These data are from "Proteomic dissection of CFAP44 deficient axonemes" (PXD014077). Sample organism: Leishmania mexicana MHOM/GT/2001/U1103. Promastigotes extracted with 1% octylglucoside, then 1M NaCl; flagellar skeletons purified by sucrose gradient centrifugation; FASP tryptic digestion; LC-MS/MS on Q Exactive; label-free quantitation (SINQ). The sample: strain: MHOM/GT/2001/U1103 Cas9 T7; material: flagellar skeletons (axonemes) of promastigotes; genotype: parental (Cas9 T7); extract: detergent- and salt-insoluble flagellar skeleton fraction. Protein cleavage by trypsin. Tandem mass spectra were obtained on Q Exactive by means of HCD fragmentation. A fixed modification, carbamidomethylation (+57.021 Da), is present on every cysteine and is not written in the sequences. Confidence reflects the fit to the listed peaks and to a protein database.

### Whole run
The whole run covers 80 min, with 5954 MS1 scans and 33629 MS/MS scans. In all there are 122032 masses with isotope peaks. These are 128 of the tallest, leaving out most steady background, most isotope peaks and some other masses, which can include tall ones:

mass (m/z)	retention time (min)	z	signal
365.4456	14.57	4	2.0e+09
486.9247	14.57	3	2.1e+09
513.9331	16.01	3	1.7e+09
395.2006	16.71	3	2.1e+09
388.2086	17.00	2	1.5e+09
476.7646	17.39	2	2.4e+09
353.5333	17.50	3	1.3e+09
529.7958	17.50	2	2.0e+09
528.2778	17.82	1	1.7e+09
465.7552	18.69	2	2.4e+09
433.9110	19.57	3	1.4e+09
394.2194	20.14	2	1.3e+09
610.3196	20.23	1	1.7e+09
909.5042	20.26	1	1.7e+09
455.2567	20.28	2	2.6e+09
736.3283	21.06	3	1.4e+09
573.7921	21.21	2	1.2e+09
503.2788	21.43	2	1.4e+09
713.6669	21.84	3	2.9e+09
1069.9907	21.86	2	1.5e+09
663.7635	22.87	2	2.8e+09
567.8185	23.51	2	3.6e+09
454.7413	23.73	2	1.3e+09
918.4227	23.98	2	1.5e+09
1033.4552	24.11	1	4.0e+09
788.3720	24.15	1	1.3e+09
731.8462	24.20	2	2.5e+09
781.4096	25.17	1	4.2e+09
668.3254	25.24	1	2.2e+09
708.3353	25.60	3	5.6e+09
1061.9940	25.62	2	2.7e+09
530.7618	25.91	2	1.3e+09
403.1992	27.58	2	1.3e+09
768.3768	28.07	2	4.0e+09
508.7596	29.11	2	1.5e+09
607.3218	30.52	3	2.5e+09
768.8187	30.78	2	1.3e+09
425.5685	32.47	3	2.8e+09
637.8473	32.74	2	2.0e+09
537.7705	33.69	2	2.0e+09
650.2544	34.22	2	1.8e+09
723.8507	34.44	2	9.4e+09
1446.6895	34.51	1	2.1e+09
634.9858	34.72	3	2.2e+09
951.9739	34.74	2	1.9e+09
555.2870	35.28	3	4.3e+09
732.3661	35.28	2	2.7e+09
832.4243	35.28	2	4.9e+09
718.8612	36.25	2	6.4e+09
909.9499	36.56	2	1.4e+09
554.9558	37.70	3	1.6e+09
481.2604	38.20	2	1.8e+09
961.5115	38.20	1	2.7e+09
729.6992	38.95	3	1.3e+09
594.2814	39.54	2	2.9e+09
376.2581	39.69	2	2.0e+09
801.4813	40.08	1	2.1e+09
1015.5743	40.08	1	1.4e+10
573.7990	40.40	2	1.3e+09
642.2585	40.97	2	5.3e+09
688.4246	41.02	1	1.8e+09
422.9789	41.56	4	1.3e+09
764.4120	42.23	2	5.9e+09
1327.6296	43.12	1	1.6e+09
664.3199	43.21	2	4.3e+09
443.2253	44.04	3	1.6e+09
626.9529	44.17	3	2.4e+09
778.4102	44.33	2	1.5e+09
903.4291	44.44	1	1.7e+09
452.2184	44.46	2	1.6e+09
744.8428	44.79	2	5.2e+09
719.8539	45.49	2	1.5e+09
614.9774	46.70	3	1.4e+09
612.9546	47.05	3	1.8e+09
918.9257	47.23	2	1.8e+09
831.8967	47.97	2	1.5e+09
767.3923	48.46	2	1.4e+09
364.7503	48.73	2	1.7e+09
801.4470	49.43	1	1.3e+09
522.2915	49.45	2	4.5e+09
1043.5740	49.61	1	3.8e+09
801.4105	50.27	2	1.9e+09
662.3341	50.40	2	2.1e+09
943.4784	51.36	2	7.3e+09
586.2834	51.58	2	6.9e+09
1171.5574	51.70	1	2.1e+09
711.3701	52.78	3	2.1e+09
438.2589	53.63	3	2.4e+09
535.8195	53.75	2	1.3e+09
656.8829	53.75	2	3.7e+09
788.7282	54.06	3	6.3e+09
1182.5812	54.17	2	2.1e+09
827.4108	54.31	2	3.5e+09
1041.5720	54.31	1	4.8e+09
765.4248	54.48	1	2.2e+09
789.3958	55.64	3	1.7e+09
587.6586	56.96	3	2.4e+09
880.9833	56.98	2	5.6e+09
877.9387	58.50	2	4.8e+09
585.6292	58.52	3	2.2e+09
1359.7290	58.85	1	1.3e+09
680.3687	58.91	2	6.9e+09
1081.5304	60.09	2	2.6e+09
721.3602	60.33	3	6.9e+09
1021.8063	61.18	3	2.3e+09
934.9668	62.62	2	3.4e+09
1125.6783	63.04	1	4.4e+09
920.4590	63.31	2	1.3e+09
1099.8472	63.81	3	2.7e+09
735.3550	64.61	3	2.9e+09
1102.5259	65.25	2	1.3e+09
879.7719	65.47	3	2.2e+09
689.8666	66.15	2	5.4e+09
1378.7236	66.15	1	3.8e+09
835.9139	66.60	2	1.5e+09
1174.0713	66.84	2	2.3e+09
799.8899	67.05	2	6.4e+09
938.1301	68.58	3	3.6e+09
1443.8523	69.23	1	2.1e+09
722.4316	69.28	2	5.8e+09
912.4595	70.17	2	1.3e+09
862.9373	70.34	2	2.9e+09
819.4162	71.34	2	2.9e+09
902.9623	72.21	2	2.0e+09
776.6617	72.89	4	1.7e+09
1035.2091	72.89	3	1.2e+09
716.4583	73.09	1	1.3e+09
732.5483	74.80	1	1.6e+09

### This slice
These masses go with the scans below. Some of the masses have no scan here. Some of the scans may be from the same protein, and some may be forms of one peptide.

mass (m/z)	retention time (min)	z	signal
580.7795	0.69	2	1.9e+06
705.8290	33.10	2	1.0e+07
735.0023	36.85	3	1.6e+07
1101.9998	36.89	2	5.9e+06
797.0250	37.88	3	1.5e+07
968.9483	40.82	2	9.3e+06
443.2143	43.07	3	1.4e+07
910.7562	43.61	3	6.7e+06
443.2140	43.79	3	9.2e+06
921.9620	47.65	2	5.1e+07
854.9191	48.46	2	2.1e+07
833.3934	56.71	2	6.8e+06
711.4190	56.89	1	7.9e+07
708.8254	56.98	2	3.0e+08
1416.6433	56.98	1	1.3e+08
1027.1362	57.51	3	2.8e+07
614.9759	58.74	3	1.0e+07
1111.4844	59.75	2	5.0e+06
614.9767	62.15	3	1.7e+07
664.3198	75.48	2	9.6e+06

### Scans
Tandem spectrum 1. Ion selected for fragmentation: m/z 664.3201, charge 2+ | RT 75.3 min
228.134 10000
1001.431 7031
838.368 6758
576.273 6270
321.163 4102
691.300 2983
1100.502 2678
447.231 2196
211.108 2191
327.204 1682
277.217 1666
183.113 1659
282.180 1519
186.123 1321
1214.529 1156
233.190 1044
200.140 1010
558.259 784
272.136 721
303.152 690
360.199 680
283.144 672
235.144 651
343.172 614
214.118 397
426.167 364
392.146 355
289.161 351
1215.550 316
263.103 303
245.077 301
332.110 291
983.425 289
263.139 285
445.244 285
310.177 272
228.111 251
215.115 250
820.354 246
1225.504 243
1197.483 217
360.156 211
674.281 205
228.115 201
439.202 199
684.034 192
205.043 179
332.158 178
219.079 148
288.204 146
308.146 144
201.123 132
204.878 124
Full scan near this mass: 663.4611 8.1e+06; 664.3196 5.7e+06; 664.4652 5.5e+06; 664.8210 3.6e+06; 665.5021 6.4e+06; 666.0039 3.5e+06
Candidate peptides:
1. INVYFDESAGGR [99%]
Source protein: Tubulin beta chain (LMXM_32_0794, E9B3R4)
Fragment matches:
| m/z | ion |
|---|---|
| 228.134 | b_2 |
| 1001.431 | y_9 |
| 838.368 | y_8 |
| 576.273 | y_6 |
| 691.300 | y_7 |
| 1100.502 | y_10 |
| 447.231 | y_5 |
| 211.108 | b_2-NH3 |
| 327.204 | b_3 |
| 186.123 | internal NV-CO |
| 200.140 | a_2 |
| 558.259 | y_6-H2O |
| 272.136 | y_3-NH3 |
| 360.199 | y_4 |
| 235.144 | internal VY-CO |
| 343.172 | y_4-NH3 |
| 214.118 | internal NV |
| 426.167 | internal YFD |
| 392.146 | internal FDE |
| 289.161 | y_3 |
| 263.103 | internal FD |
| 245.077 | internal DE |
| 332.110 | internal DES |
| 983.425 | y_9-H2O |
| 263.139 | internal VY |
| 310.177 | b_3-NH3 |
| 215.115 | y_2-NH3 |
| 820.354 | y_8-H2O |

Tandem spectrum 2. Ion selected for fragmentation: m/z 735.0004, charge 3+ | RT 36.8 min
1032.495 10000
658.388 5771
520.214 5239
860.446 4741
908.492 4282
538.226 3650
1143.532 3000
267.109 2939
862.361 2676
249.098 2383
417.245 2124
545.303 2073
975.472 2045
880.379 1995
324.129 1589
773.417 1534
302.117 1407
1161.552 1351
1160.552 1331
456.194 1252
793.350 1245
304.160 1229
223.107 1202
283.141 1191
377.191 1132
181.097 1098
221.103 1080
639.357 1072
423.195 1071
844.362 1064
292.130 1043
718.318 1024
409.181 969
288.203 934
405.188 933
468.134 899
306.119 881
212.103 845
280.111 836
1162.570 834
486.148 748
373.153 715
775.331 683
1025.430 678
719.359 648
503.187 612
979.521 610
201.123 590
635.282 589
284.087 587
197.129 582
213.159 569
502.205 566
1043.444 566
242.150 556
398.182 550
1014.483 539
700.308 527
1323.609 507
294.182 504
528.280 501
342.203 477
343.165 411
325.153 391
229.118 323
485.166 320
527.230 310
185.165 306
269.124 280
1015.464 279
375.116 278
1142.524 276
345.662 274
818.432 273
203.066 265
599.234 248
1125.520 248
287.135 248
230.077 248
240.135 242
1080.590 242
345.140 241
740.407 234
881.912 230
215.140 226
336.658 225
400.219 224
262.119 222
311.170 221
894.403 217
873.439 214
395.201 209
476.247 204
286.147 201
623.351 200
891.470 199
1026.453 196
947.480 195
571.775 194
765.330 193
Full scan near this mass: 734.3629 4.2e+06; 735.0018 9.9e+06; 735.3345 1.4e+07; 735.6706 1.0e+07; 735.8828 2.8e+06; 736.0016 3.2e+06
Candidate peptides:
1. EHGVDPTGSYQGDSDLQLER [99%]
Source protein: Tubulin beta chain (LMXM_32_0794, E9B3R4)
Fragment matches:
| m/z | ion |
|---|---|
| 1032.495 | y_9 |
| 658.388 | y_5 |
| 520.214 | b_5-H2O |
| 860.446 | y_7 |
| 538.226 | b_5 |
| 1143.532 | y_10-NH3 |
| 267.109 | b_2 |
| 862.361 | b_9-H2O |
| 249.098 | b_2-H2O |
| 417.245 | y_3 |
| 545.303 | y_4 |
| 975.472 | y_8 |
| 880.379 | b_9 |
| 324.129 | b_3 |
| 773.417 | y_6 |
| 1161.552 | y_10+i |
| 1160.552 | y_10 |
| 793.350 | b_8 |
| 304.160 | y_2 |
| 423.195 | b_4 |
| 292.130 | internal YQ |
| 718.318 | b_7-H2O |
| 409.181 | internal HGVD |
| 405.188 | b_4-H2O |
| 306.119 | b_3-H2O |
| 212.103 | b_4^2 |
| 775.331 | b_8-H2O |
| 1025.430 | b_10-H2O |
| 201.123 | internal DL-CO |
| 635.282 | b_6 |
| 1043.444 | b_10 |
| 242.150 | internal LQ |
| 1014.483 | y_9-H2O |
| 1323.609 | y_11 |
| 528.280 | y_4-NH3 |
| 229.118 | internal DL |
| 1015.464 | y_9-NH3 |
| 375.116 | internal GDSD |
| 203.066 | internal DS |
| 287.135 | y_2-NH3 |
| 400.219 | y_3-NH3 |
| 395.201 | a_4 |
| 286.147 | y_2-H2O |
| 571.775 | y_10-H2O^2 |

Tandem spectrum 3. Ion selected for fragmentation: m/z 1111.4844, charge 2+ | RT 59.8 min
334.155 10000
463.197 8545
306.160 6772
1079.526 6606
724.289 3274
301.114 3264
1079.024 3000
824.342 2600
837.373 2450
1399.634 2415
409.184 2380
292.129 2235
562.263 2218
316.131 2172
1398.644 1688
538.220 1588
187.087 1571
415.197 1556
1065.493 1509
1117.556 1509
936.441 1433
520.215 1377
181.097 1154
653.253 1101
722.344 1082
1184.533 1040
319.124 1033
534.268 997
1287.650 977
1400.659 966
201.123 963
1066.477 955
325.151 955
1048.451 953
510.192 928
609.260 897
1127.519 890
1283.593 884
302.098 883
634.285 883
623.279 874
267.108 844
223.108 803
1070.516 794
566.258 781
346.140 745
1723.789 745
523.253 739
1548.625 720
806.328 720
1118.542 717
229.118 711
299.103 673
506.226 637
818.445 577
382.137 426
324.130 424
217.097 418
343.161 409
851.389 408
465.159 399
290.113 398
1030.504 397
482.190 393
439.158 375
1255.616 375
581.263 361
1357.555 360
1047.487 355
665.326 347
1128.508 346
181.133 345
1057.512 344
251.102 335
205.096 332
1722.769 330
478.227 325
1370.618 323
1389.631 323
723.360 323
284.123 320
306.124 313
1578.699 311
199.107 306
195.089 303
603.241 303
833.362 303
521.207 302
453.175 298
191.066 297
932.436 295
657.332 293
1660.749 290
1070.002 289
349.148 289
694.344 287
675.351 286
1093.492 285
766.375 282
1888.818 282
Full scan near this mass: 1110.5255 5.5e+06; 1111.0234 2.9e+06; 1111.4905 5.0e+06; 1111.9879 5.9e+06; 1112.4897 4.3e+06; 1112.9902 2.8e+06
Candidate peptides:
1. FWEVIADEHGVDPTGSYQGD [99%]
Source protein: Tubulin beta chain (LMXM_32_0794, E9B3R4)
Fragment matches:
| m/z | ion |
|---|---|
| 334.155 | b_2 |
| 463.197 | b_3 |
| 306.160 | a_2 |
| 301.114 | y_3-H2O |
| 824.342 | y_8 |
| 409.184 | internal HGVD |
| 562.263 | b_4 |
| 1398.644 | b_12 |
| 415.197 | internal WEV |
| 1184.533 | b_10 |
| 319.124 | y_3 |
| 534.268 | a_4 |
| 1127.519 | b_9 |
| 1283.593 | b_11 |
| 302.098 | y_3-NH3 |
| 634.285 | internal PTGSYQ |
| 806.328 | y_8-H2O |
| 506.226 | internal PTGSY |
| 382.137 | internal DEH |
| 324.130 | internal EHG |
| 343.161 | internal PTGS |
| 465.159 | y_4-NH3 |
| 482.190 | y_4 |
| 439.158 | internal DEHG |
| 1255.616 | a_11 |
| 1722.769 | b_16-H2O |
| 1578.699 | b_14-H2O |
| 453.175 | internal ADEH |
| 191.066 | y_2 |
| 657.332 | b_5-H2O |
| 349.148 | internal YQG |
| 675.351 | b_5 |
| 1888.818 | y_18 |

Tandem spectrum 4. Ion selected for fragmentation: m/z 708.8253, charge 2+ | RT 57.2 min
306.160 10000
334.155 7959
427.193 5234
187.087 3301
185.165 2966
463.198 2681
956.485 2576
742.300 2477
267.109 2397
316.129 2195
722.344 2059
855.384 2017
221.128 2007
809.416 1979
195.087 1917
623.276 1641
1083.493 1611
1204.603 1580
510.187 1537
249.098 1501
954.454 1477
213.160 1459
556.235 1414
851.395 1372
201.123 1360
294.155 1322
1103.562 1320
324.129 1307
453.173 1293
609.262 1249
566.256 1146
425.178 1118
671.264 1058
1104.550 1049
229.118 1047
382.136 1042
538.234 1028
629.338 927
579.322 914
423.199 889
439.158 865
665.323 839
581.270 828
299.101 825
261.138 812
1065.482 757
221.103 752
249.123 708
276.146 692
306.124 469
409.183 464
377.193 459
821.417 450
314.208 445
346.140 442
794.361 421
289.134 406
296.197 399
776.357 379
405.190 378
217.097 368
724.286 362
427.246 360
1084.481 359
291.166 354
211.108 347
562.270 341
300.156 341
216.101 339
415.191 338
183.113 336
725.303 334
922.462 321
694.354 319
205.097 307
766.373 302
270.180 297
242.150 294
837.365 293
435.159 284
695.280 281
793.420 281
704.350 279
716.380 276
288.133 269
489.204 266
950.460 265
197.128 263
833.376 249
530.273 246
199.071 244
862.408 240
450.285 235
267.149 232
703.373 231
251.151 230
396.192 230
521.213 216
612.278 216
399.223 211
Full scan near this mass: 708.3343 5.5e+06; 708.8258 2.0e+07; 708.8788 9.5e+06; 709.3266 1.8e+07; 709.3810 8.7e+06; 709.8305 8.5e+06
Relative to scan 3, this peptide measures about 805.32 Da lighter. Recurring here: scan 3's b_2, b_3 and b_4. Shifted by that mass: that scan's y_18 to 1083.493 (y_10 here).
Candidate peptides:
1. FWEVIADEHGVD [99%]
Source protein: Tubulin beta chain (LMXM_32_0794, E9B3R4)
Fragment matches:
| m/z | ion |
|---|---|
| 306.160 | a_2 |
| 334.155 | b_2 |
| 427.193 | y_4 |
| 463.198 | b_3 |
| 742.300 | y_7 |
| 855.384 | y_8 |
| 1083.493 | y_10 |
| 954.454 | y_9 |
| 556.235 | y_5 |
| 294.155 | internal HGV |
| 324.129 | internal EHG |
| 453.173 | internal ADEH |
| 671.264 | y_6 |
| 382.136 | internal DEH |
| 423.199 | internal EHGV |
| 439.158 | internal DEHG |
| 1065.482 | y_10-H2O |
| 409.183 | y_4-H2O |
| 724.286 | y_7-H2O |
| 562.270 | b_4 |
| 300.156 | internal IAD |
| 399.223 | internal VIAD |

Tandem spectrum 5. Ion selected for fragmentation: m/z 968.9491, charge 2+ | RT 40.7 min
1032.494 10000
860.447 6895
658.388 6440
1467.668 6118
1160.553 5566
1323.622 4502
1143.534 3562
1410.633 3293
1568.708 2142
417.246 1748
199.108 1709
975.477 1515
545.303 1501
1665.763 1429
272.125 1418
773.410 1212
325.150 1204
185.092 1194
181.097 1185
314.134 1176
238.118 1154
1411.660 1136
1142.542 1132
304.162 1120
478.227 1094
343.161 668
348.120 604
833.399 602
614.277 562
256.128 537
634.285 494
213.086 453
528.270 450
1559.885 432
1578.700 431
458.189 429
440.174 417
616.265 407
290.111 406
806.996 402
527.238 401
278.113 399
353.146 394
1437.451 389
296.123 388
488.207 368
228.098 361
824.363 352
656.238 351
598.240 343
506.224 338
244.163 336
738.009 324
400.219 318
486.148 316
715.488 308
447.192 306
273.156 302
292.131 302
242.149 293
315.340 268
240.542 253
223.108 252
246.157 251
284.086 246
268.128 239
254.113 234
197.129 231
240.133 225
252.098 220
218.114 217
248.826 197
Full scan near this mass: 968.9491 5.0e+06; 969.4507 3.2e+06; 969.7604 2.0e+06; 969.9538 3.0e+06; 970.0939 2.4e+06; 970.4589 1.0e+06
Compared with scan 2, the neutral mass is about 266.10 Da lighter. The peaks in common include that scan's y_4, y_5, y_6, y_7, y_8, y_9, y_10 and y_11. Moved by the same mass: scan 2's b_5 to 272.125 (b_3 here), b_9 to 614.277 (b_7 here).
Candidate peptides:
1. GVDPTGSYQGDSDLQLER [99%]
Source protein: Tubulin beta chain (LMXM_32_0794, E9B3R4)
Fragment matches:
| m/z | ion |
|---|---|
| 1032.494 | y_9 |
| 860.447 | y_7 |
| 658.388 | y_5 |
| 1467.668 | y_13 |
| 1160.553 | y_10 |
| 1323.622 | y_11 |
| 1143.534 | y_10-NH3 |
| 1410.633 | y_12 |
| 1568.708 | y_14 |
| 417.246 | y_3 |
| 199.108 | internal PT |
| 975.477 | y_8 |
| 545.303 | y_4 |
| 1665.763 | y_15 |
| 272.125 | b_3 |
| 773.410 | y_6 |
| 185.092 | internal DP-CO |
| 181.097 | internal PT-H2O |
| 314.134 | internal DPT |
| 238.118 | internal PTG-H2O |
| 1142.542 | y_10-H2O |
| 304.162 | y_2 |
| 343.161 | internal PTGS |
| 833.399 | y_15^2 |
| 614.277 | b_7 |
| 256.128 | internal PTG |
| 634.285 | internal PTGSYQ |
| 213.086 | internal DP |
| 528.270 | y_4-NH3 |
| 527.238 | b_6 |
| 296.123 | internal DPT-H2O |
| 506.224 | internal PTGSY |
| 400.219 | y_3-NH3 |
| 292.131 | internal YQ |
| 242.149 | internal LQ |
| 254.113 | b_3-H2O |

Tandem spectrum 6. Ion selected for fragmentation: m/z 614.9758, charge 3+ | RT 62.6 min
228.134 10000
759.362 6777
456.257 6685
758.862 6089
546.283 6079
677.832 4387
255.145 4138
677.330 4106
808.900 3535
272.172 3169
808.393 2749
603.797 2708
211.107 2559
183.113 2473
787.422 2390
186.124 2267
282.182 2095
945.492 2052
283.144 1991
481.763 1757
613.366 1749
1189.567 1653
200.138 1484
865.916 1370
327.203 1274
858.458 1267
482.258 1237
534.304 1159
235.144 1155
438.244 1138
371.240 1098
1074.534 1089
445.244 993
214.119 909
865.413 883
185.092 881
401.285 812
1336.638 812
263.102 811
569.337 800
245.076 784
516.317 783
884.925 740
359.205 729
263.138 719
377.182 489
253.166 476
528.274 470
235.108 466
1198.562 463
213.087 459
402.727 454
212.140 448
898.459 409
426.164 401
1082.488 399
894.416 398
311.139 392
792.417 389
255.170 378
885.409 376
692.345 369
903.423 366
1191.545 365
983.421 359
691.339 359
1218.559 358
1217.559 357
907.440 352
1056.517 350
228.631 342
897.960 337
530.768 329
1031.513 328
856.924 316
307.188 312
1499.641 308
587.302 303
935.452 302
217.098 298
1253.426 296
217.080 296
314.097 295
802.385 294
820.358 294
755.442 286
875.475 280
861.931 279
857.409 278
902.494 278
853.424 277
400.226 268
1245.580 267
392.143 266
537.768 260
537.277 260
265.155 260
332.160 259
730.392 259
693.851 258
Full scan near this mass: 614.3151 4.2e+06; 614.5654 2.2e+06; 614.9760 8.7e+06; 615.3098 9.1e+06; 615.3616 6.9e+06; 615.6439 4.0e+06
Candidate peptides:
1. INVYFDESAGGRYVPR [99%]
Source protein: Tubulin beta chain (LMXM_32_0794, E9B3R4)
Fragment matches:
| m/z | ion |
|---|---|
| 228.134 | b_2 |
| 759.362 | y_13^2+i |
| 758.862 | y_13^2 |
| 546.283 | y_10^2 |
| 677.832 | y_12^2+i |
| 255.145 | y_2-NH3 |
| 677.330 | y_12^2 |
| 808.900 | y_14^2+i |
| 272.172 | y_2 |
| 808.393 | y_14^2 |
| 603.797 | y_11^2 |
| 211.107 | b_2-NH3 |
| 787.422 | y_7-NH3 |
| 186.124 | y_3^2 |
| 945.492 | y_9-NH3 |
| 283.144 | internal YF-CO |
| 481.763 | y_9^2 |
| 1189.567 | y_11-NH3 |
| 200.138 | a_2 |
| 865.916 | y_15^2+i |
| 327.203 | b_3 |
| 858.458 | y_8-NH3 |
| 534.304 | y_4 |
| 235.144 | internal VY-CO |
| 438.244 | y_8^2 |
| 371.240 | y_3 |
| 1074.534 | y_10-NH3 |
| 214.119 | internal NV |
| 865.413 | y_15^2 |
| 1336.638 | y_12-NH3 |
| 263.102 | internal FD |
| 245.076 | internal DE |
| 263.138 | internal VY |
| 377.182 | internal NVY |
| 235.108 | internal FD-CO |
| 402.727 | y_7^2 |
| 426.164 | internal YFD |
| 311.139 | internal YF |
| 217.080 | internal ES |
| 392.143 | internal FDE |
| 537.768 | y_10-NH3^2 |
| 537.277 | y_10-H2O^2 |
| 730.392 | y_6-NH3 |

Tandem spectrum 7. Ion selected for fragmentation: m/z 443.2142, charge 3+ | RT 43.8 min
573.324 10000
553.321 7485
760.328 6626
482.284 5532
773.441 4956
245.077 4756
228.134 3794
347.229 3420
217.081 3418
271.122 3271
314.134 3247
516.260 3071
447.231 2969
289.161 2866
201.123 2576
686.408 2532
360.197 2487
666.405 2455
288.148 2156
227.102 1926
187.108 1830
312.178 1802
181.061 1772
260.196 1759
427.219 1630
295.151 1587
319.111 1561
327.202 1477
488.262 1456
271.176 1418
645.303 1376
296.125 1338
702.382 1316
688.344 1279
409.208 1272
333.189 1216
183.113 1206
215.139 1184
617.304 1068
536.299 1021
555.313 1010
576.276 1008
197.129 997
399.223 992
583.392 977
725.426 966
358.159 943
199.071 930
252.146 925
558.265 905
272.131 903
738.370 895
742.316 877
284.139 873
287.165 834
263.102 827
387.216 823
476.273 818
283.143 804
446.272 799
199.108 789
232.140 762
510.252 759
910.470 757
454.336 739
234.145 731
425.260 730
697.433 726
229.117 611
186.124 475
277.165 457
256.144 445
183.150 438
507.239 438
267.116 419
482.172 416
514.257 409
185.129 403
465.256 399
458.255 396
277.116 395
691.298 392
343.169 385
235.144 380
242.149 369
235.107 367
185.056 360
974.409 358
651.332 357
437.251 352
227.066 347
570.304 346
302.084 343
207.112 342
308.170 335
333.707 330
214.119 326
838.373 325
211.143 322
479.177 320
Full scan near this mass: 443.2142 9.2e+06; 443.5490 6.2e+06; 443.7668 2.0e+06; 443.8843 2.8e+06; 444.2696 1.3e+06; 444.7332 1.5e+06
Same neutral mass as scan 1, in a different charge state, but 31 min earlier. Shared peaks include scan 1's b_2, b_3, y_3, y_4, y_5, y_6, y_7 and y_8.
Candidate peptides:
1. INVYFDESAGGR [90%]
Source protein: Tubulin beta chain (LMXM_32_0794, E9B3R4)
Fragment matches:
| m/z | ion |
|---|---|
| 228.134 | b_2 |
| 447.231 | y_5 |
| 289.161 | y_3 |
| 360.197 | y_4 |
| 327.202 | b_3 |
| 576.276 | y_6 |
| 558.265 | y_6-H2O |
| 272.131 | y_3-NH3 |
| 232.140 | y_2 |
| 691.298 | y_7 |
| 343.169 | y_4-NH3 |
| 838.373 | y_8 |

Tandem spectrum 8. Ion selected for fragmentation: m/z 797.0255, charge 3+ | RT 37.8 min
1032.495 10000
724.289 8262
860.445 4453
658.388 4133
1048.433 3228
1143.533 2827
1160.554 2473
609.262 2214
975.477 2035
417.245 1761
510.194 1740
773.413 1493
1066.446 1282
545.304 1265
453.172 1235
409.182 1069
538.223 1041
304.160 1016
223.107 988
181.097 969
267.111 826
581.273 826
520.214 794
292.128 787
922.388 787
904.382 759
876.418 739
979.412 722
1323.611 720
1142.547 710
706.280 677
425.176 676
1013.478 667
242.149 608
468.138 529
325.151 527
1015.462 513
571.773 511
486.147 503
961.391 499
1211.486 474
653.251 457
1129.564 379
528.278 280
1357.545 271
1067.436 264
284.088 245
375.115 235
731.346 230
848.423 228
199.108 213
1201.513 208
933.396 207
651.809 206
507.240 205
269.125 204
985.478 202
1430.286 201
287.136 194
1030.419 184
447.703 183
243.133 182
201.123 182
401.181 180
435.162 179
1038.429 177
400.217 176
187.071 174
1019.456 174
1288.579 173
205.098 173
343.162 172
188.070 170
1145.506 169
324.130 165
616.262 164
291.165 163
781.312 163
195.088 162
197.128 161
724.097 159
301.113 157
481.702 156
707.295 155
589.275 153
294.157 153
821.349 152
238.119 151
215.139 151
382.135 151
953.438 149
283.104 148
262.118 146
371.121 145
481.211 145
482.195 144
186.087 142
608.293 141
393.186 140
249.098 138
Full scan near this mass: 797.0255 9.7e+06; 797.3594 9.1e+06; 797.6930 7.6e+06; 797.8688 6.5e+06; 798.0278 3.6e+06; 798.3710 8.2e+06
Relative to scan 2, this peptide measures about 186.08 Da heavier. Recurring here: that scan's y_4, y_5, y_6, y_7, y_8, y_9, y_10 and y_11. Shifted by that mass: that scan's b_2 to 453.172 (b_4 here), b_3 to 510.194 (b_5 here), b_4 to 609.262 (b_6 here), b_5 to 724.289 (b_7 here), b_6 to 821.349 (b_8 here).
Candidate peptides:
1. ADEHGVDPTGSYQGDSDLQLER [99%]
Source protein: Tubulin beta chain (LMXM_32_0794, E9B3R4)
Fragment matches:
| m/z | ion |
|---|---|
| 1032.495 | y_9 |
| 724.289 | b_7 |
| 860.445 | y_7 |
| 658.388 | y_5 |
| 1048.433 | b_11-H2O |
| 1143.533 | y_10-NH3 |
| 1160.554 | y_10 |
| 609.262 | b_6 |
| 975.477 | y_8 |
| 417.245 | y_3 |
| 510.194 | b_5 |
| 773.413 | y_6 |
| 1066.446 | b_11 |
| 545.304 | y_4 |
| 453.172 | b_4 |
| 409.182 | internal HGVD |
| 304.160 | y_2 |
| 181.097 | internal PT-H2O |
| 267.111 | internal EH |
| 292.128 | internal YQ |
| 922.388 | b_9 |
| 904.382 | b_9-H2O |
| 979.412 | b_10 |
| 1323.611 | y_11 |
| 1142.547 | y_10-H2O |
| 706.280 | b_7-H2O |
| 425.176 | a_4 |
| 242.149 | internal LQ |
| 1015.462 | y_9-NH3 |
| 571.773 | y_10-H2O^2 |
| 961.391 | b_10-H2O |
| 1211.486 | b_12-H2O |
| 528.278 | y_4-NH3 |
| 375.115 | internal GDSD |
| 199.108 | internal PT |
| 287.136 | y_2-NH3 |
| 243.133 | internal LE |
| 435.162 | b_4-H2O |
| 400.217 | y_3-NH3 |
| 187.071 | b_2 |
| 343.162 | internal PTGS |
| 324.130 | internal EHG |
| 195.088 | internal HG |
| 301.113 | internal QGD |
| 294.157 | internal HGV |
| 821.349 | b_8 |
| 215.139 | internal LE-CO |
| 382.135 | internal DEH |
| 482.195 | a_5 |
| 186.087 | internal QG |
| 249.098 | internal EH-H2O |

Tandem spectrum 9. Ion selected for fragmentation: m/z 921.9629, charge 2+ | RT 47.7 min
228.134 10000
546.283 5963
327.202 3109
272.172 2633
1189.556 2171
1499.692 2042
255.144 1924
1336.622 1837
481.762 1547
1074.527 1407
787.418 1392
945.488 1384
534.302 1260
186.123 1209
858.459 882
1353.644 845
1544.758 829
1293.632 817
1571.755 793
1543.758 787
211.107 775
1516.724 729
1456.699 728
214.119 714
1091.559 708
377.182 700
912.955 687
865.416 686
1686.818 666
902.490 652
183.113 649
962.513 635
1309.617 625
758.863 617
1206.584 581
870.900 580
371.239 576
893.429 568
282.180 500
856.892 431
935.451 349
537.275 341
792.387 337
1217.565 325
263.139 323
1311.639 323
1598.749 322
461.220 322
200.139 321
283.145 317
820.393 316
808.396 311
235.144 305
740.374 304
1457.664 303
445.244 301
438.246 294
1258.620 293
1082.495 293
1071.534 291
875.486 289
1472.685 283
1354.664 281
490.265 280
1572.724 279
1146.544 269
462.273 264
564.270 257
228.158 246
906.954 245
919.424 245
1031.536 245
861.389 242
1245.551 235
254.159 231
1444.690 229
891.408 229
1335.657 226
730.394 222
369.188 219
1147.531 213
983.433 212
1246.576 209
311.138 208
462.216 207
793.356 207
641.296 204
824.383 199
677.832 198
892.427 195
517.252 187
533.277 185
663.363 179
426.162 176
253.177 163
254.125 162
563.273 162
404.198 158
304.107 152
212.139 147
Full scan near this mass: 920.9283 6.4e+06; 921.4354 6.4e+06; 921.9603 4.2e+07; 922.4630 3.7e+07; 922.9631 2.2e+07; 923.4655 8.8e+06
Same neutral mass as scan 6, at another charge, but 15 min earlier. Shared peaks include scan 6's y_3, y_4, y_8^2, y_9^2, y_10^2, y_13^2, y_14^2 and y_15^2.
Candidate peptides:
1. INVYFDESAGGRYVPR [99%]
Source protein: Tubulin beta chain (LMXM_32_0794, E9B3R4)
Fragment matches:
| m/z | ion |
|---|---|
| 228.134 | b_2 |
| 546.283 | y_10^2 |
| 327.202 | b_3 |
| 272.172 | y_2 |
| 1189.556 | y_11-NH3 |
| 1499.692 | y_13-NH3 |
| 255.144 | y_2-NH3 |
| 1336.622 | y_12-NH3 |
| 481.762 | y_9^2 |
| 1074.527 | y_10-NH3 |
| 787.418 | y_7-NH3 |
| 945.488 | y_9-NH3 |
| 534.302 | y_4 |
| 186.123 | internal NV-CO |
| 858.459 | y_8-NH3 |
| 1353.644 | y_12 |
| 1544.758 | a_14+i |
| 1571.755 | b_14 |
| 1543.758 | a_14 |
| 211.107 | b_2-NH3 |
| 1516.724 | y_13 |
| 214.119 | internal NV |
| 1091.559 | y_10 |
| 377.182 | internal NVY |
| 912.955 | prec-H2O^2 |
| 865.416 | y_15^2 |
| 962.513 | y_9 |
| 1309.617 | b_12 |
| 758.863 | y_13^2 |
| 1206.584 | y_11 |
| 371.239 | y_3 |
| 537.275 | y_10-H2O^2 |
| 263.139 | internal VY |
| 1598.749 | y_14-NH3 |
| 200.139 | a_2 |
| 283.145 | internal YF-CO |
| 808.396 | y_14^2 |
| 235.144 | internal VY-CO |
| 438.246 | y_8^2 |
| 875.486 | y_8 |
| 1472.685 | b_13 |
| 490.265 | b_4 |
| 462.273 | a_4 |
| 254.159 | y_2-H2O |
| 1444.690 | a_13 |
| 730.394 | y_6-NH3 |
| 311.138 | internal YF |
| 426.162 | internal YFD |

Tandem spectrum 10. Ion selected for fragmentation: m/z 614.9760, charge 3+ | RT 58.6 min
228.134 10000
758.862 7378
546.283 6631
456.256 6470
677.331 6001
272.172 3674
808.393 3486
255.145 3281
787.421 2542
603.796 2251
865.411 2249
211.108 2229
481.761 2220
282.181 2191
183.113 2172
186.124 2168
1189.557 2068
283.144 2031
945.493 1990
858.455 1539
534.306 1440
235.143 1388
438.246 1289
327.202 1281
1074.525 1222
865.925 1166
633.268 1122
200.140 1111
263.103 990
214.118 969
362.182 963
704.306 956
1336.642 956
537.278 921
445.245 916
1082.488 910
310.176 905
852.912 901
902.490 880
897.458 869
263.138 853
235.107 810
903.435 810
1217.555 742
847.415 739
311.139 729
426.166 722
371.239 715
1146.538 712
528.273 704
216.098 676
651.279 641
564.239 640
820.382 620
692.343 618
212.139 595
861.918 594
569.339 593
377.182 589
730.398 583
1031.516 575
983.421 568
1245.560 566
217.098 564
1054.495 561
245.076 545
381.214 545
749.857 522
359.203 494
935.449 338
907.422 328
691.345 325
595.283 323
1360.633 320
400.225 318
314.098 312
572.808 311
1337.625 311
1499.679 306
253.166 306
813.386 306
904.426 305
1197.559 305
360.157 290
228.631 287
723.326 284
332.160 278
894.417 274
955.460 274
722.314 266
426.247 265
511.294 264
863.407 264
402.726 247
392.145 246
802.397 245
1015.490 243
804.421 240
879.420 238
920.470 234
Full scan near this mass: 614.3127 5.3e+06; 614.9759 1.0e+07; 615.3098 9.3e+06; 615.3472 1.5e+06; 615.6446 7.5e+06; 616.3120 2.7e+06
The same precursor as scan 6, but 4 min earlier. Recurring here: scan 6's y_8^2, y_9^2, y_10^2, y_11^2, y_12^2, y_13^2, y_14^2 and y_15^2.
Candidate peptides:
1. INVYFDESAGGRYVPR [99%]
Source protein: Tubulin beta chain (LMXM_32_0794, E9B3R4)
Fragment matches:
| m/z | ion |
|---|---|
| 228.134 | b_2 |
| 758.862 | y_13^2 |
| 546.283 | y_10^2 |
| 677.331 | y_12^2 |
| 272.172 | y_2 |
| 808.393 | y_14^2 |
| 255.145 | y_2-NH3 |
| 787.421 | y_7-NH3 |
| 603.796 | y_11^2 |
| 865.411 | y_15^2 |
| 211.108 | b_2-NH3 |
| 481.761 | y_9^2 |
| 186.124 | y_3^2 |
| 1189.557 | y_11-NH3 |
| 283.144 | internal YF-CO |
| 945.493 | y_9-NH3 |
| 858.455 | y_8-NH3 |
| 534.306 | y_4 |
| 235.143 | internal VY-CO |
| 438.246 | y_8^2 |
| 327.202 | b_3 |
| 1074.525 | y_10-NH3 |
| 200.140 | a_2 |
| 263.103 | internal FD |
| 214.118 | internal NV |
| 537.278 | y_10-H2O^2 |
| 310.176 | b_3-NH3 |
| 263.138 | internal VY |
| 235.107 | internal FD-CO |
| 311.139 | internal YF |
| 426.166 | internal YFD |
| 371.239 | y_3 |
| 216.098 | internal SAG |
| 377.182 | internal NVY |
| 730.398 | y_6-NH3 |
| 245.076 | internal DE |
| 749.857 | y_13-H2O^2 |
| 595.283 | y_11-NH3^2 |
| 1499.679 | y_13-NH3 |
| 402.726 | y_7^2 |
| 392.145 | internal FDE |

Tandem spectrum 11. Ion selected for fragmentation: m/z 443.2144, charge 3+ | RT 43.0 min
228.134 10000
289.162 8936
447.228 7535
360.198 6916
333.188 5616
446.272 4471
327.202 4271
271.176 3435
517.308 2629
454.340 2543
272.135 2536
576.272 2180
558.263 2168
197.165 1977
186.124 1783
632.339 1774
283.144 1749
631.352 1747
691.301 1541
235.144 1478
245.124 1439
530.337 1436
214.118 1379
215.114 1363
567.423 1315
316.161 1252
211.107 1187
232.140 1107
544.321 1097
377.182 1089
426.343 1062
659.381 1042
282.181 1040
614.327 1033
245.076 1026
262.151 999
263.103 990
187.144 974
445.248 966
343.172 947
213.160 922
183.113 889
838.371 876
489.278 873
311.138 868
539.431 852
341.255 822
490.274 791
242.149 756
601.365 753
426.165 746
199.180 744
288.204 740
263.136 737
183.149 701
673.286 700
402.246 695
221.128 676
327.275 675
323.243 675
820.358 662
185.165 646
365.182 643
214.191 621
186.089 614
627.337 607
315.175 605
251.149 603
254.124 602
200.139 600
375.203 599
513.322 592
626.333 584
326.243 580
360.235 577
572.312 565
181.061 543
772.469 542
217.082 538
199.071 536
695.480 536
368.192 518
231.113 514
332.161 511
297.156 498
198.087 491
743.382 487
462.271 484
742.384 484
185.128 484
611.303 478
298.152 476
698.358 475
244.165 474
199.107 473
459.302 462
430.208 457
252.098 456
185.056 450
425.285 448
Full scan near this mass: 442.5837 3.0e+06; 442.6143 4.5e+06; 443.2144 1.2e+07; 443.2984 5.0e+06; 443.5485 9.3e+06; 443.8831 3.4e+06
Same precursor as scan 7. The peaks in common include that scan's b_3, y_2, y_3, y_4, y_5, y_6, y_7 and y_8.
Candidate peptides:
1. INVYFDESAGGR [99%]
Source protein: Tubulin beta chain (LMXM_32_0794, E9B3R4)
Fragment matches:
| m/z | ion |
|---|---|
| 228.134 | b_2 |
| 289.162 | y_3 |
| 447.228 | y_5 |
| 360.198 | y_4 |
| 327.202 | b_3 |
| 272.135 | y_3-NH3 |
| 576.272 | y_6 |
| 558.263 | y_6-H2O |
| 186.124 | internal NV-CO |
| 283.144 | internal YF-CO |
| 691.301 | y_7 |
| 214.118 | internal NV |
| 215.114 | y_2-NH3 |
| 211.107 | b_2-NH3 |
| 232.140 | y_2 |
| 377.182 | internal NVY |
| 245.076 | internal DE |
| 263.103 | internal FD |
| 343.172 | y_4-NH3 |
| 838.371 | y_8 |
| 311.138 | internal YF |
| 426.165 | internal YFD |
| 673.286 | y_7-H2O |
| 820.358 | y_8-H2O |
| 186.089 | internal AGG |
| 200.139 | a_2 |
| 217.082 | internal ES |
| 199.071 | internal ES-H2O |
| 430.208 | y_5-NH3 |
Probable co-eluting peptide: KIVILQNAIASR/3 at m/z 442.61, with y_2 262.151, y_3 333.188, b_3 341.255, y_4 446.272, b_4 454.340, y_5 517.308, b_5 567.423, y_6 631.352, b_6 695.480

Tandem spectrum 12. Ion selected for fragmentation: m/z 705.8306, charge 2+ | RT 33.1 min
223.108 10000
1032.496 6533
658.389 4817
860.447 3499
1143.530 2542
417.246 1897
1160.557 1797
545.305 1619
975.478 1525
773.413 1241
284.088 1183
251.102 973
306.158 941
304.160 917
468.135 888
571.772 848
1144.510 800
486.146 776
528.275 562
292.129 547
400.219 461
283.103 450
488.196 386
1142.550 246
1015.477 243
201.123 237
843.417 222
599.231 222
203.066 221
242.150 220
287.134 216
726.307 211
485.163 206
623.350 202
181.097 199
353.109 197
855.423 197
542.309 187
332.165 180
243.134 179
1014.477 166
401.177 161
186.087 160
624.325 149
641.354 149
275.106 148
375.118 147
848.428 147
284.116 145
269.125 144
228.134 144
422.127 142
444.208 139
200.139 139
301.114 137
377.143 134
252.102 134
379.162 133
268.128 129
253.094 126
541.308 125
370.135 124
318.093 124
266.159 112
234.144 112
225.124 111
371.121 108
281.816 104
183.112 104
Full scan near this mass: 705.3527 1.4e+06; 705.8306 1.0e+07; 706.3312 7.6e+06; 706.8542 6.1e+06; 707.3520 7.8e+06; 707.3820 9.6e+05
Compared with scan 5, the neutral mass is about 526.24 Da lighter. Recurring here: scan 5's y_3, y_4, y_5, y_6, y_7, y_8, y_9 and y_10.
Candidate peptides:
1. SYQGDSDLQLER [99%]
Source protein: Tubulin beta chain (LMXM_32_0794, E9B3R4)
Fragment matches:
| m/z | ion |
|---|---|
| 223.108 | a_2 |
| 1032.496 | y_9 |
| 658.389 | y_5 |
| 860.447 | y_7 |
| 1143.530 | y_10-NH3 |
| 417.246 | y_3 |
| 1160.557 | y_10 |
| 545.305 | y_4 |
| 975.478 | y_8 |
| 773.413 | y_6 |
| 251.102 | b_2 |
| 304.160 | y_2 |
| 571.772 | y_10-H2O^2 |
| 528.275 | y_4-NH3 |
| 292.129 | internal YQ |
| 400.219 | y_3-NH3 |
| 1142.550 | y_10-H2O |
| 1015.477 | y_9-NH3 |
| 843.417 | y_7-NH3 |
| 203.066 | internal DS |
| 242.150 | internal LQ |
| 287.134 | y_2-NH3 |
| 243.134 | internal LE |
| 1014.477 | y_9-H2O |
| 186.087 | internal QG |
| 641.354 | y_5-NH3 |
| 444.208 | internal SDLQ |
| 301.114 | internal QGD |
| 379.162 | b_3 |
| 318.093 | internal DSD |
| 225.124 | internal LE-H2O |

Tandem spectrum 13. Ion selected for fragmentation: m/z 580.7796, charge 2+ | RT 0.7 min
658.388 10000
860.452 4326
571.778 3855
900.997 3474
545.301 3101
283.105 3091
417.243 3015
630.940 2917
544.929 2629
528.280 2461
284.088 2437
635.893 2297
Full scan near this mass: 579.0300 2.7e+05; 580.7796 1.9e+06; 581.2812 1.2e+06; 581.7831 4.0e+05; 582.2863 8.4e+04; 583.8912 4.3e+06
Against scan 12, the neutral mass is about 250.10 Da lighter. Recurring here: that scan's y_3, y_4, y_5 and y_7.
Candidate peptides:
1. QGDSDLQLER [90%]
Source protein: Tubulin beta chain (LMXM_32_0794, E9B3R4)
Fragment matches:
| m/z | ion |
|---|---|
| 658.388 | y_5 |
| 860.452 | y_7 |
| 571.778 | prec-H2O^2 |
| 545.301 | y_4 |
| 283.105 | b_3-H2O |
| 417.243 | y_3 |
| 528.280 | y_4-NH3 |
| 284.088 | b_3-NH3 |

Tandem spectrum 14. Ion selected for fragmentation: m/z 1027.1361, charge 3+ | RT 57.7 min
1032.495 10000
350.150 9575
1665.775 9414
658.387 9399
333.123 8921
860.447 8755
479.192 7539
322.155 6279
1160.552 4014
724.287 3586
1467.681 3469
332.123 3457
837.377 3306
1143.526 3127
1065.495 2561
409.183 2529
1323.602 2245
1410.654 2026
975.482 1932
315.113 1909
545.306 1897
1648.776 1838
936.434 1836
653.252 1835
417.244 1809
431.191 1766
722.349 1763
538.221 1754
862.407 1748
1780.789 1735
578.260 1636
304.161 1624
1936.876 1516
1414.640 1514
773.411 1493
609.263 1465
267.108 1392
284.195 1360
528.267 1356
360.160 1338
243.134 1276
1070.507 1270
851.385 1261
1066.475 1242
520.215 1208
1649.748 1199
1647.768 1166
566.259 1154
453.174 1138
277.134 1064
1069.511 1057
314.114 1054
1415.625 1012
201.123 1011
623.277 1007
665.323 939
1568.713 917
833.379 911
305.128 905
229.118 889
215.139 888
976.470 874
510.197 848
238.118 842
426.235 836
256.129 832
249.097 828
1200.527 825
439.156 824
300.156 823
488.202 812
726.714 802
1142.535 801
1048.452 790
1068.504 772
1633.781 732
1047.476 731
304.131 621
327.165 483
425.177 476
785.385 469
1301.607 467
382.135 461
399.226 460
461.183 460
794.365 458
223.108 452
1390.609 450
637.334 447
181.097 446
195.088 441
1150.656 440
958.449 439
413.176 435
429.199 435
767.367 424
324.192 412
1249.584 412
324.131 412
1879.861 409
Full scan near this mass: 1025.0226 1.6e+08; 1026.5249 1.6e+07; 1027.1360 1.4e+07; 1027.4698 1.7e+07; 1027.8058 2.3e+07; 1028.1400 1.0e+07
Compared with scan 8, this peptide measures about 690.33 Da heavier. The peaks in common include scan 8's y_4, y_5, y_6, y_7, y_8, y_9, y_10 and y_11. Shifted by that mass: that scan's b_4 to 1143.526 (b_9 here), b_5 to 1200.527 (b_10 here), b_7 to 1414.640 (b_12 here).
Candidate peptides:
1. FW(+15.99)EVIADEHGVDPTGSYQGDSDLQLER [75%]
Source protein: Tubulin beta chain (LMXM_32_0794, E9B3R4), if the peptide is right
Fragment matches:
| m/z | ion |
|---|---|
| 1032.495 | y_9 |
| 350.150 | b_2 |
| 1665.775 | y_15 |
| 658.387 | y_5 |
| 860.447 | y_7 |
| 479.192 | b_3 |
| 322.155 | a_2 |
| 1160.552 | y_10 |
| 1467.681 | y_13 |
| 332.123 | internal W(+15.99)E |
| 1143.526 | b_9 |
| 409.183 | internal HGVD |
| 1323.602 | y_11 |
| 1410.654 | y_12 |
| 975.482 | y_8 |
| 545.306 | y_4 |
| 1648.776 | y_15-NH3 |
| 417.244 | y_3 |
| 431.191 | internal W(+15.99)EV |
| 1780.789 | y_16 |
| 578.260 | b_4 |
| 304.161 | y_2 |
| 1936.876 | y_18 |
| 1414.640 | b_12 |
| 773.411 | y_6 |
| 267.108 | internal EH |
| 284.195 | internal VIA |
| 243.134 | internal LE |
| 1647.768 | y_15-H2O |
| 453.174 | internal ADEH |
| 314.114 | internal W(+15.99)E-H2O |
| 201.123 | internal EV-CO |
| 1568.713 | y_14 |
| 833.379 | y_15^2 |
| 229.118 | internal EV |
| 215.139 | internal LE-CO |
| 238.118 | internal PTG-H2O |
| 256.129 | internal PTG |
| 249.097 | internal EH-H2O |
| 1200.527 | b_10 |
| 439.156 | internal DEHG |
| 300.156 | internal IAD |
| 1142.535 | y_10-H2O |
| 304.131 | internal W(+15.99)E-CO |
| 382.135 | internal DEH |
| 399.226 | internal VIAD |
| 461.183 | b_3-H2O |
| 195.088 | internal HG |
| 958.449 | y_8-NH3 |
| 429.199 | internal IADE |
| 324.131 | internal EHG |
| 1879.861 | y_17 |

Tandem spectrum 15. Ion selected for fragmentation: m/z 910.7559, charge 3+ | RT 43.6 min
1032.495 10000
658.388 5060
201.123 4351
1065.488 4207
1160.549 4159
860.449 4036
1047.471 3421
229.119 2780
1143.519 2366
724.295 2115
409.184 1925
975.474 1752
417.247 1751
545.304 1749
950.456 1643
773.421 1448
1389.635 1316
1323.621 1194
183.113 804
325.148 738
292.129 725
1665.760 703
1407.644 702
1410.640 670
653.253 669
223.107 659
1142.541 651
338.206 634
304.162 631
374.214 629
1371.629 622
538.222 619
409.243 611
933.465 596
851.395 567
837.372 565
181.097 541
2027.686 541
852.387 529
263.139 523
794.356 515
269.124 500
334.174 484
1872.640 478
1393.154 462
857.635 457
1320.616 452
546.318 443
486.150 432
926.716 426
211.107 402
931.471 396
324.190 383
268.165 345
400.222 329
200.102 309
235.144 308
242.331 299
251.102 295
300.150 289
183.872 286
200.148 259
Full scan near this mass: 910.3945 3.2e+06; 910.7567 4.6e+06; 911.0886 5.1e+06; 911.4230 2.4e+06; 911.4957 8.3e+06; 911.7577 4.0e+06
Relative to scan 8, this peptide measures about 341.19 Da heavier. Recurring here: scan 8's y_4, y_5, y_6, y_7, y_8, y_9, y_10 and y_11. Shifted by that mass: that scan's b_5 to 851.395 (b_8 here), b_6 to 950.456 (b_9 here), b_7 to 1065.488 (b_10 here), b_10 to 1320.616 (b_13 here), b_11 to 1407.644 (b_14 here).
Candidate peptides:
1. EVIADEHGVDPTGSYQGDSDLQLER [99%]
Source protein: Tubulin beta chain (LMXM_32_0794, E9B3R4)
Fragment matches:
| m/z | ion |
|---|---|
| 1032.495 | y_9 |
| 658.388 | y_5 |
| 201.123 | a_2 |
| 1065.488 | b_10 |
| 1160.549 | y_10 |
| 860.449 | y_7 |
| 1047.471 | b_10-H2O |
| 229.119 | b_2 |
| 1143.519 | y_10-NH3 |
| 409.184 | internal HGVD |
| 975.474 | y_8 |
| 417.247 | y_3 |
| 545.304 | y_4 |
| 950.456 | b_9 |
| 773.421 | y_6 |
| 1389.635 | b_14-H2O |
| 1323.621 | y_11 |
| 292.129 | internal YQ |
| 1665.760 | y_15 |
| 1407.644 | b_14 |
| 1410.640 | y_12 |
| 223.107 | internal SY-CO |
| 1142.541 | y_10-H2O |
| 304.162 | y_2 |
| 851.395 | b_8 |
| 1320.616 | b_13 |
| 211.107 | b_2-H2O |
| 324.190 | b_3-H2O |
| 400.222 | y_3-NH3 |
| 251.102 | internal SY |

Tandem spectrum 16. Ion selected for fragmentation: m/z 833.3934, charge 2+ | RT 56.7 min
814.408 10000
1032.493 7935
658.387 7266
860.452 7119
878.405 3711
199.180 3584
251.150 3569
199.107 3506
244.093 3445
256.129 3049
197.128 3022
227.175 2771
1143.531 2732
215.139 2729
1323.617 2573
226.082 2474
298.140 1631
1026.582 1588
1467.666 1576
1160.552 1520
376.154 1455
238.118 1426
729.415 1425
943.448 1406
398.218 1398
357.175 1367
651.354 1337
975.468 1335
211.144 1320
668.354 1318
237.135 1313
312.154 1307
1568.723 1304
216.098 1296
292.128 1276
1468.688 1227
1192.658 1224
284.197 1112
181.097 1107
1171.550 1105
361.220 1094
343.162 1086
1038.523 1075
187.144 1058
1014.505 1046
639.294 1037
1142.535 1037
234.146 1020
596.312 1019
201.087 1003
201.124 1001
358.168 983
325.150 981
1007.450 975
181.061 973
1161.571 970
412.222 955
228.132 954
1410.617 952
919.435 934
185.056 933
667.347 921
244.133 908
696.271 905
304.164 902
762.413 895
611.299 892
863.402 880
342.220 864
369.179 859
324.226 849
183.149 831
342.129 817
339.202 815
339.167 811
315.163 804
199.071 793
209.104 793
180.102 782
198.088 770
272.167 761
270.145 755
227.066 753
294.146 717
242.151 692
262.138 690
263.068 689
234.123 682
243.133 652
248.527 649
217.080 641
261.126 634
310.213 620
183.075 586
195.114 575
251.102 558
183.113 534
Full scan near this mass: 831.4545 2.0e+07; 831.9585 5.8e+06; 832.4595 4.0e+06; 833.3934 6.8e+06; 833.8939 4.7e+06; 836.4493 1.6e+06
Against scan 12, the neutral mass is about 255.13 Da heavier. The peaks in common include scan 12's y_2, y_5, y_7, y_8, y_9 and y_10.
Candidate peptides:
1. PTGSYQGDSDLQLER [99%]
Source protein: Tubulin beta chain (LMXM_32_0794, E9B3R4)
Fragment matches:
| m/z | ion |
|---|---|
| 1032.493 | y_9 |
| 658.387 | y_5 |
| 860.452 | y_7 |
| 199.107 | b_2 |
| 256.129 | b_3 |
| 1143.531 | y_10-NH3 |
| 1323.617 | y_11 |
| 1467.666 | y_13 |
| 1160.552 | y_10 |
| 238.118 | b_3-H2O |
| 357.175 | internal DLQ |
| 975.468 | y_8 |
| 1568.723 | y_14 |
| 181.097 | b_2-H2O |
| 343.162 | b_4 |
| 1142.535 | y_10-H2O |
| 325.150 | b_4-H2O |
| 228.132 | a_3 |
| 304.164 | y_2 |
| 315.163 | a_4 |

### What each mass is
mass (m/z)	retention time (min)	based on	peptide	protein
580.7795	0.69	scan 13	QGDSDLQLER	Tubulin beta chain (E9B3R4)
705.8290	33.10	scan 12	SYQGDSDLQLER	Tubulin beta chain (E9B3R4)
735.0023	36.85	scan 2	EHGVDPTGSYQGDSDLQLER	Tubulin beta chain (E9B3R4)
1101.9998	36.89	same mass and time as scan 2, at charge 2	EHGVDPTGSYQGDSDLQLER	Tubulin beta chain (E9B3R4)
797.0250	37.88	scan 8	ADEHGVDPTGSYQGDSDLQLER	Tubulin beta chain (E9B3R4)
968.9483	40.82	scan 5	GVDPTGSYQGDSDLQLER	Tubulin beta chain (E9B3R4)
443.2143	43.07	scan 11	INVYFDESAGGR	Tubulin beta chain (E9B3R4)
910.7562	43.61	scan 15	EVIADEHGVDPTGSYQGDSDLQLER	Tubulin beta chain (E9B3R4)
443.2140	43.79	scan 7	INVYFDESAGGR	Tubulin beta chain (E9B3R4)
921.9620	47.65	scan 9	INVYFDESAGGRYVPR	Tubulin beta chain (E9B3R4)
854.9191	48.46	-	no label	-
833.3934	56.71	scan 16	PTGSYQGDSDLQLER	Tubulin beta chain (E9B3R4)
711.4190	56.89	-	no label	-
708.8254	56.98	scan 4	FWEVIADEHGVD	Tubulin beta chain (E9B3R4)
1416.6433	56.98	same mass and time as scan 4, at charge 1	FWEVIADEHGVD	Tubulin beta chain (E9B3R4)
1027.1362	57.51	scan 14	FW(+15.99)EVIADEHGVDPTGSYQGDSDLQLER (uncertain)	Tubulin beta chain (E9B3R4), if the peptide is right
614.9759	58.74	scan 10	INVYFDESAGGRYVPR	Tubulin beta chain (E9B3R4)
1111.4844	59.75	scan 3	FWEVIADEHGVDPTGSYQGD	Tubulin beta chain (E9B3R4)
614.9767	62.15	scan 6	INVYFDESAGGRYVPR	Tubulin beta chain (E9B3R4)
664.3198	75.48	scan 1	INVYFDESAGGR	Tubulin beta chain (E9B3R4)

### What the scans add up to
- Scans 1, 2, 3, 4, 5, 6, 7, 8, 9, 10, 11, 12, 13, 15 and 16: 11 peptides of Tubulin beta chain (LMXM_32_0794, E9B3R4). These scans cover residues 70-112 of its 493 residues. Scan 14 may belong here too.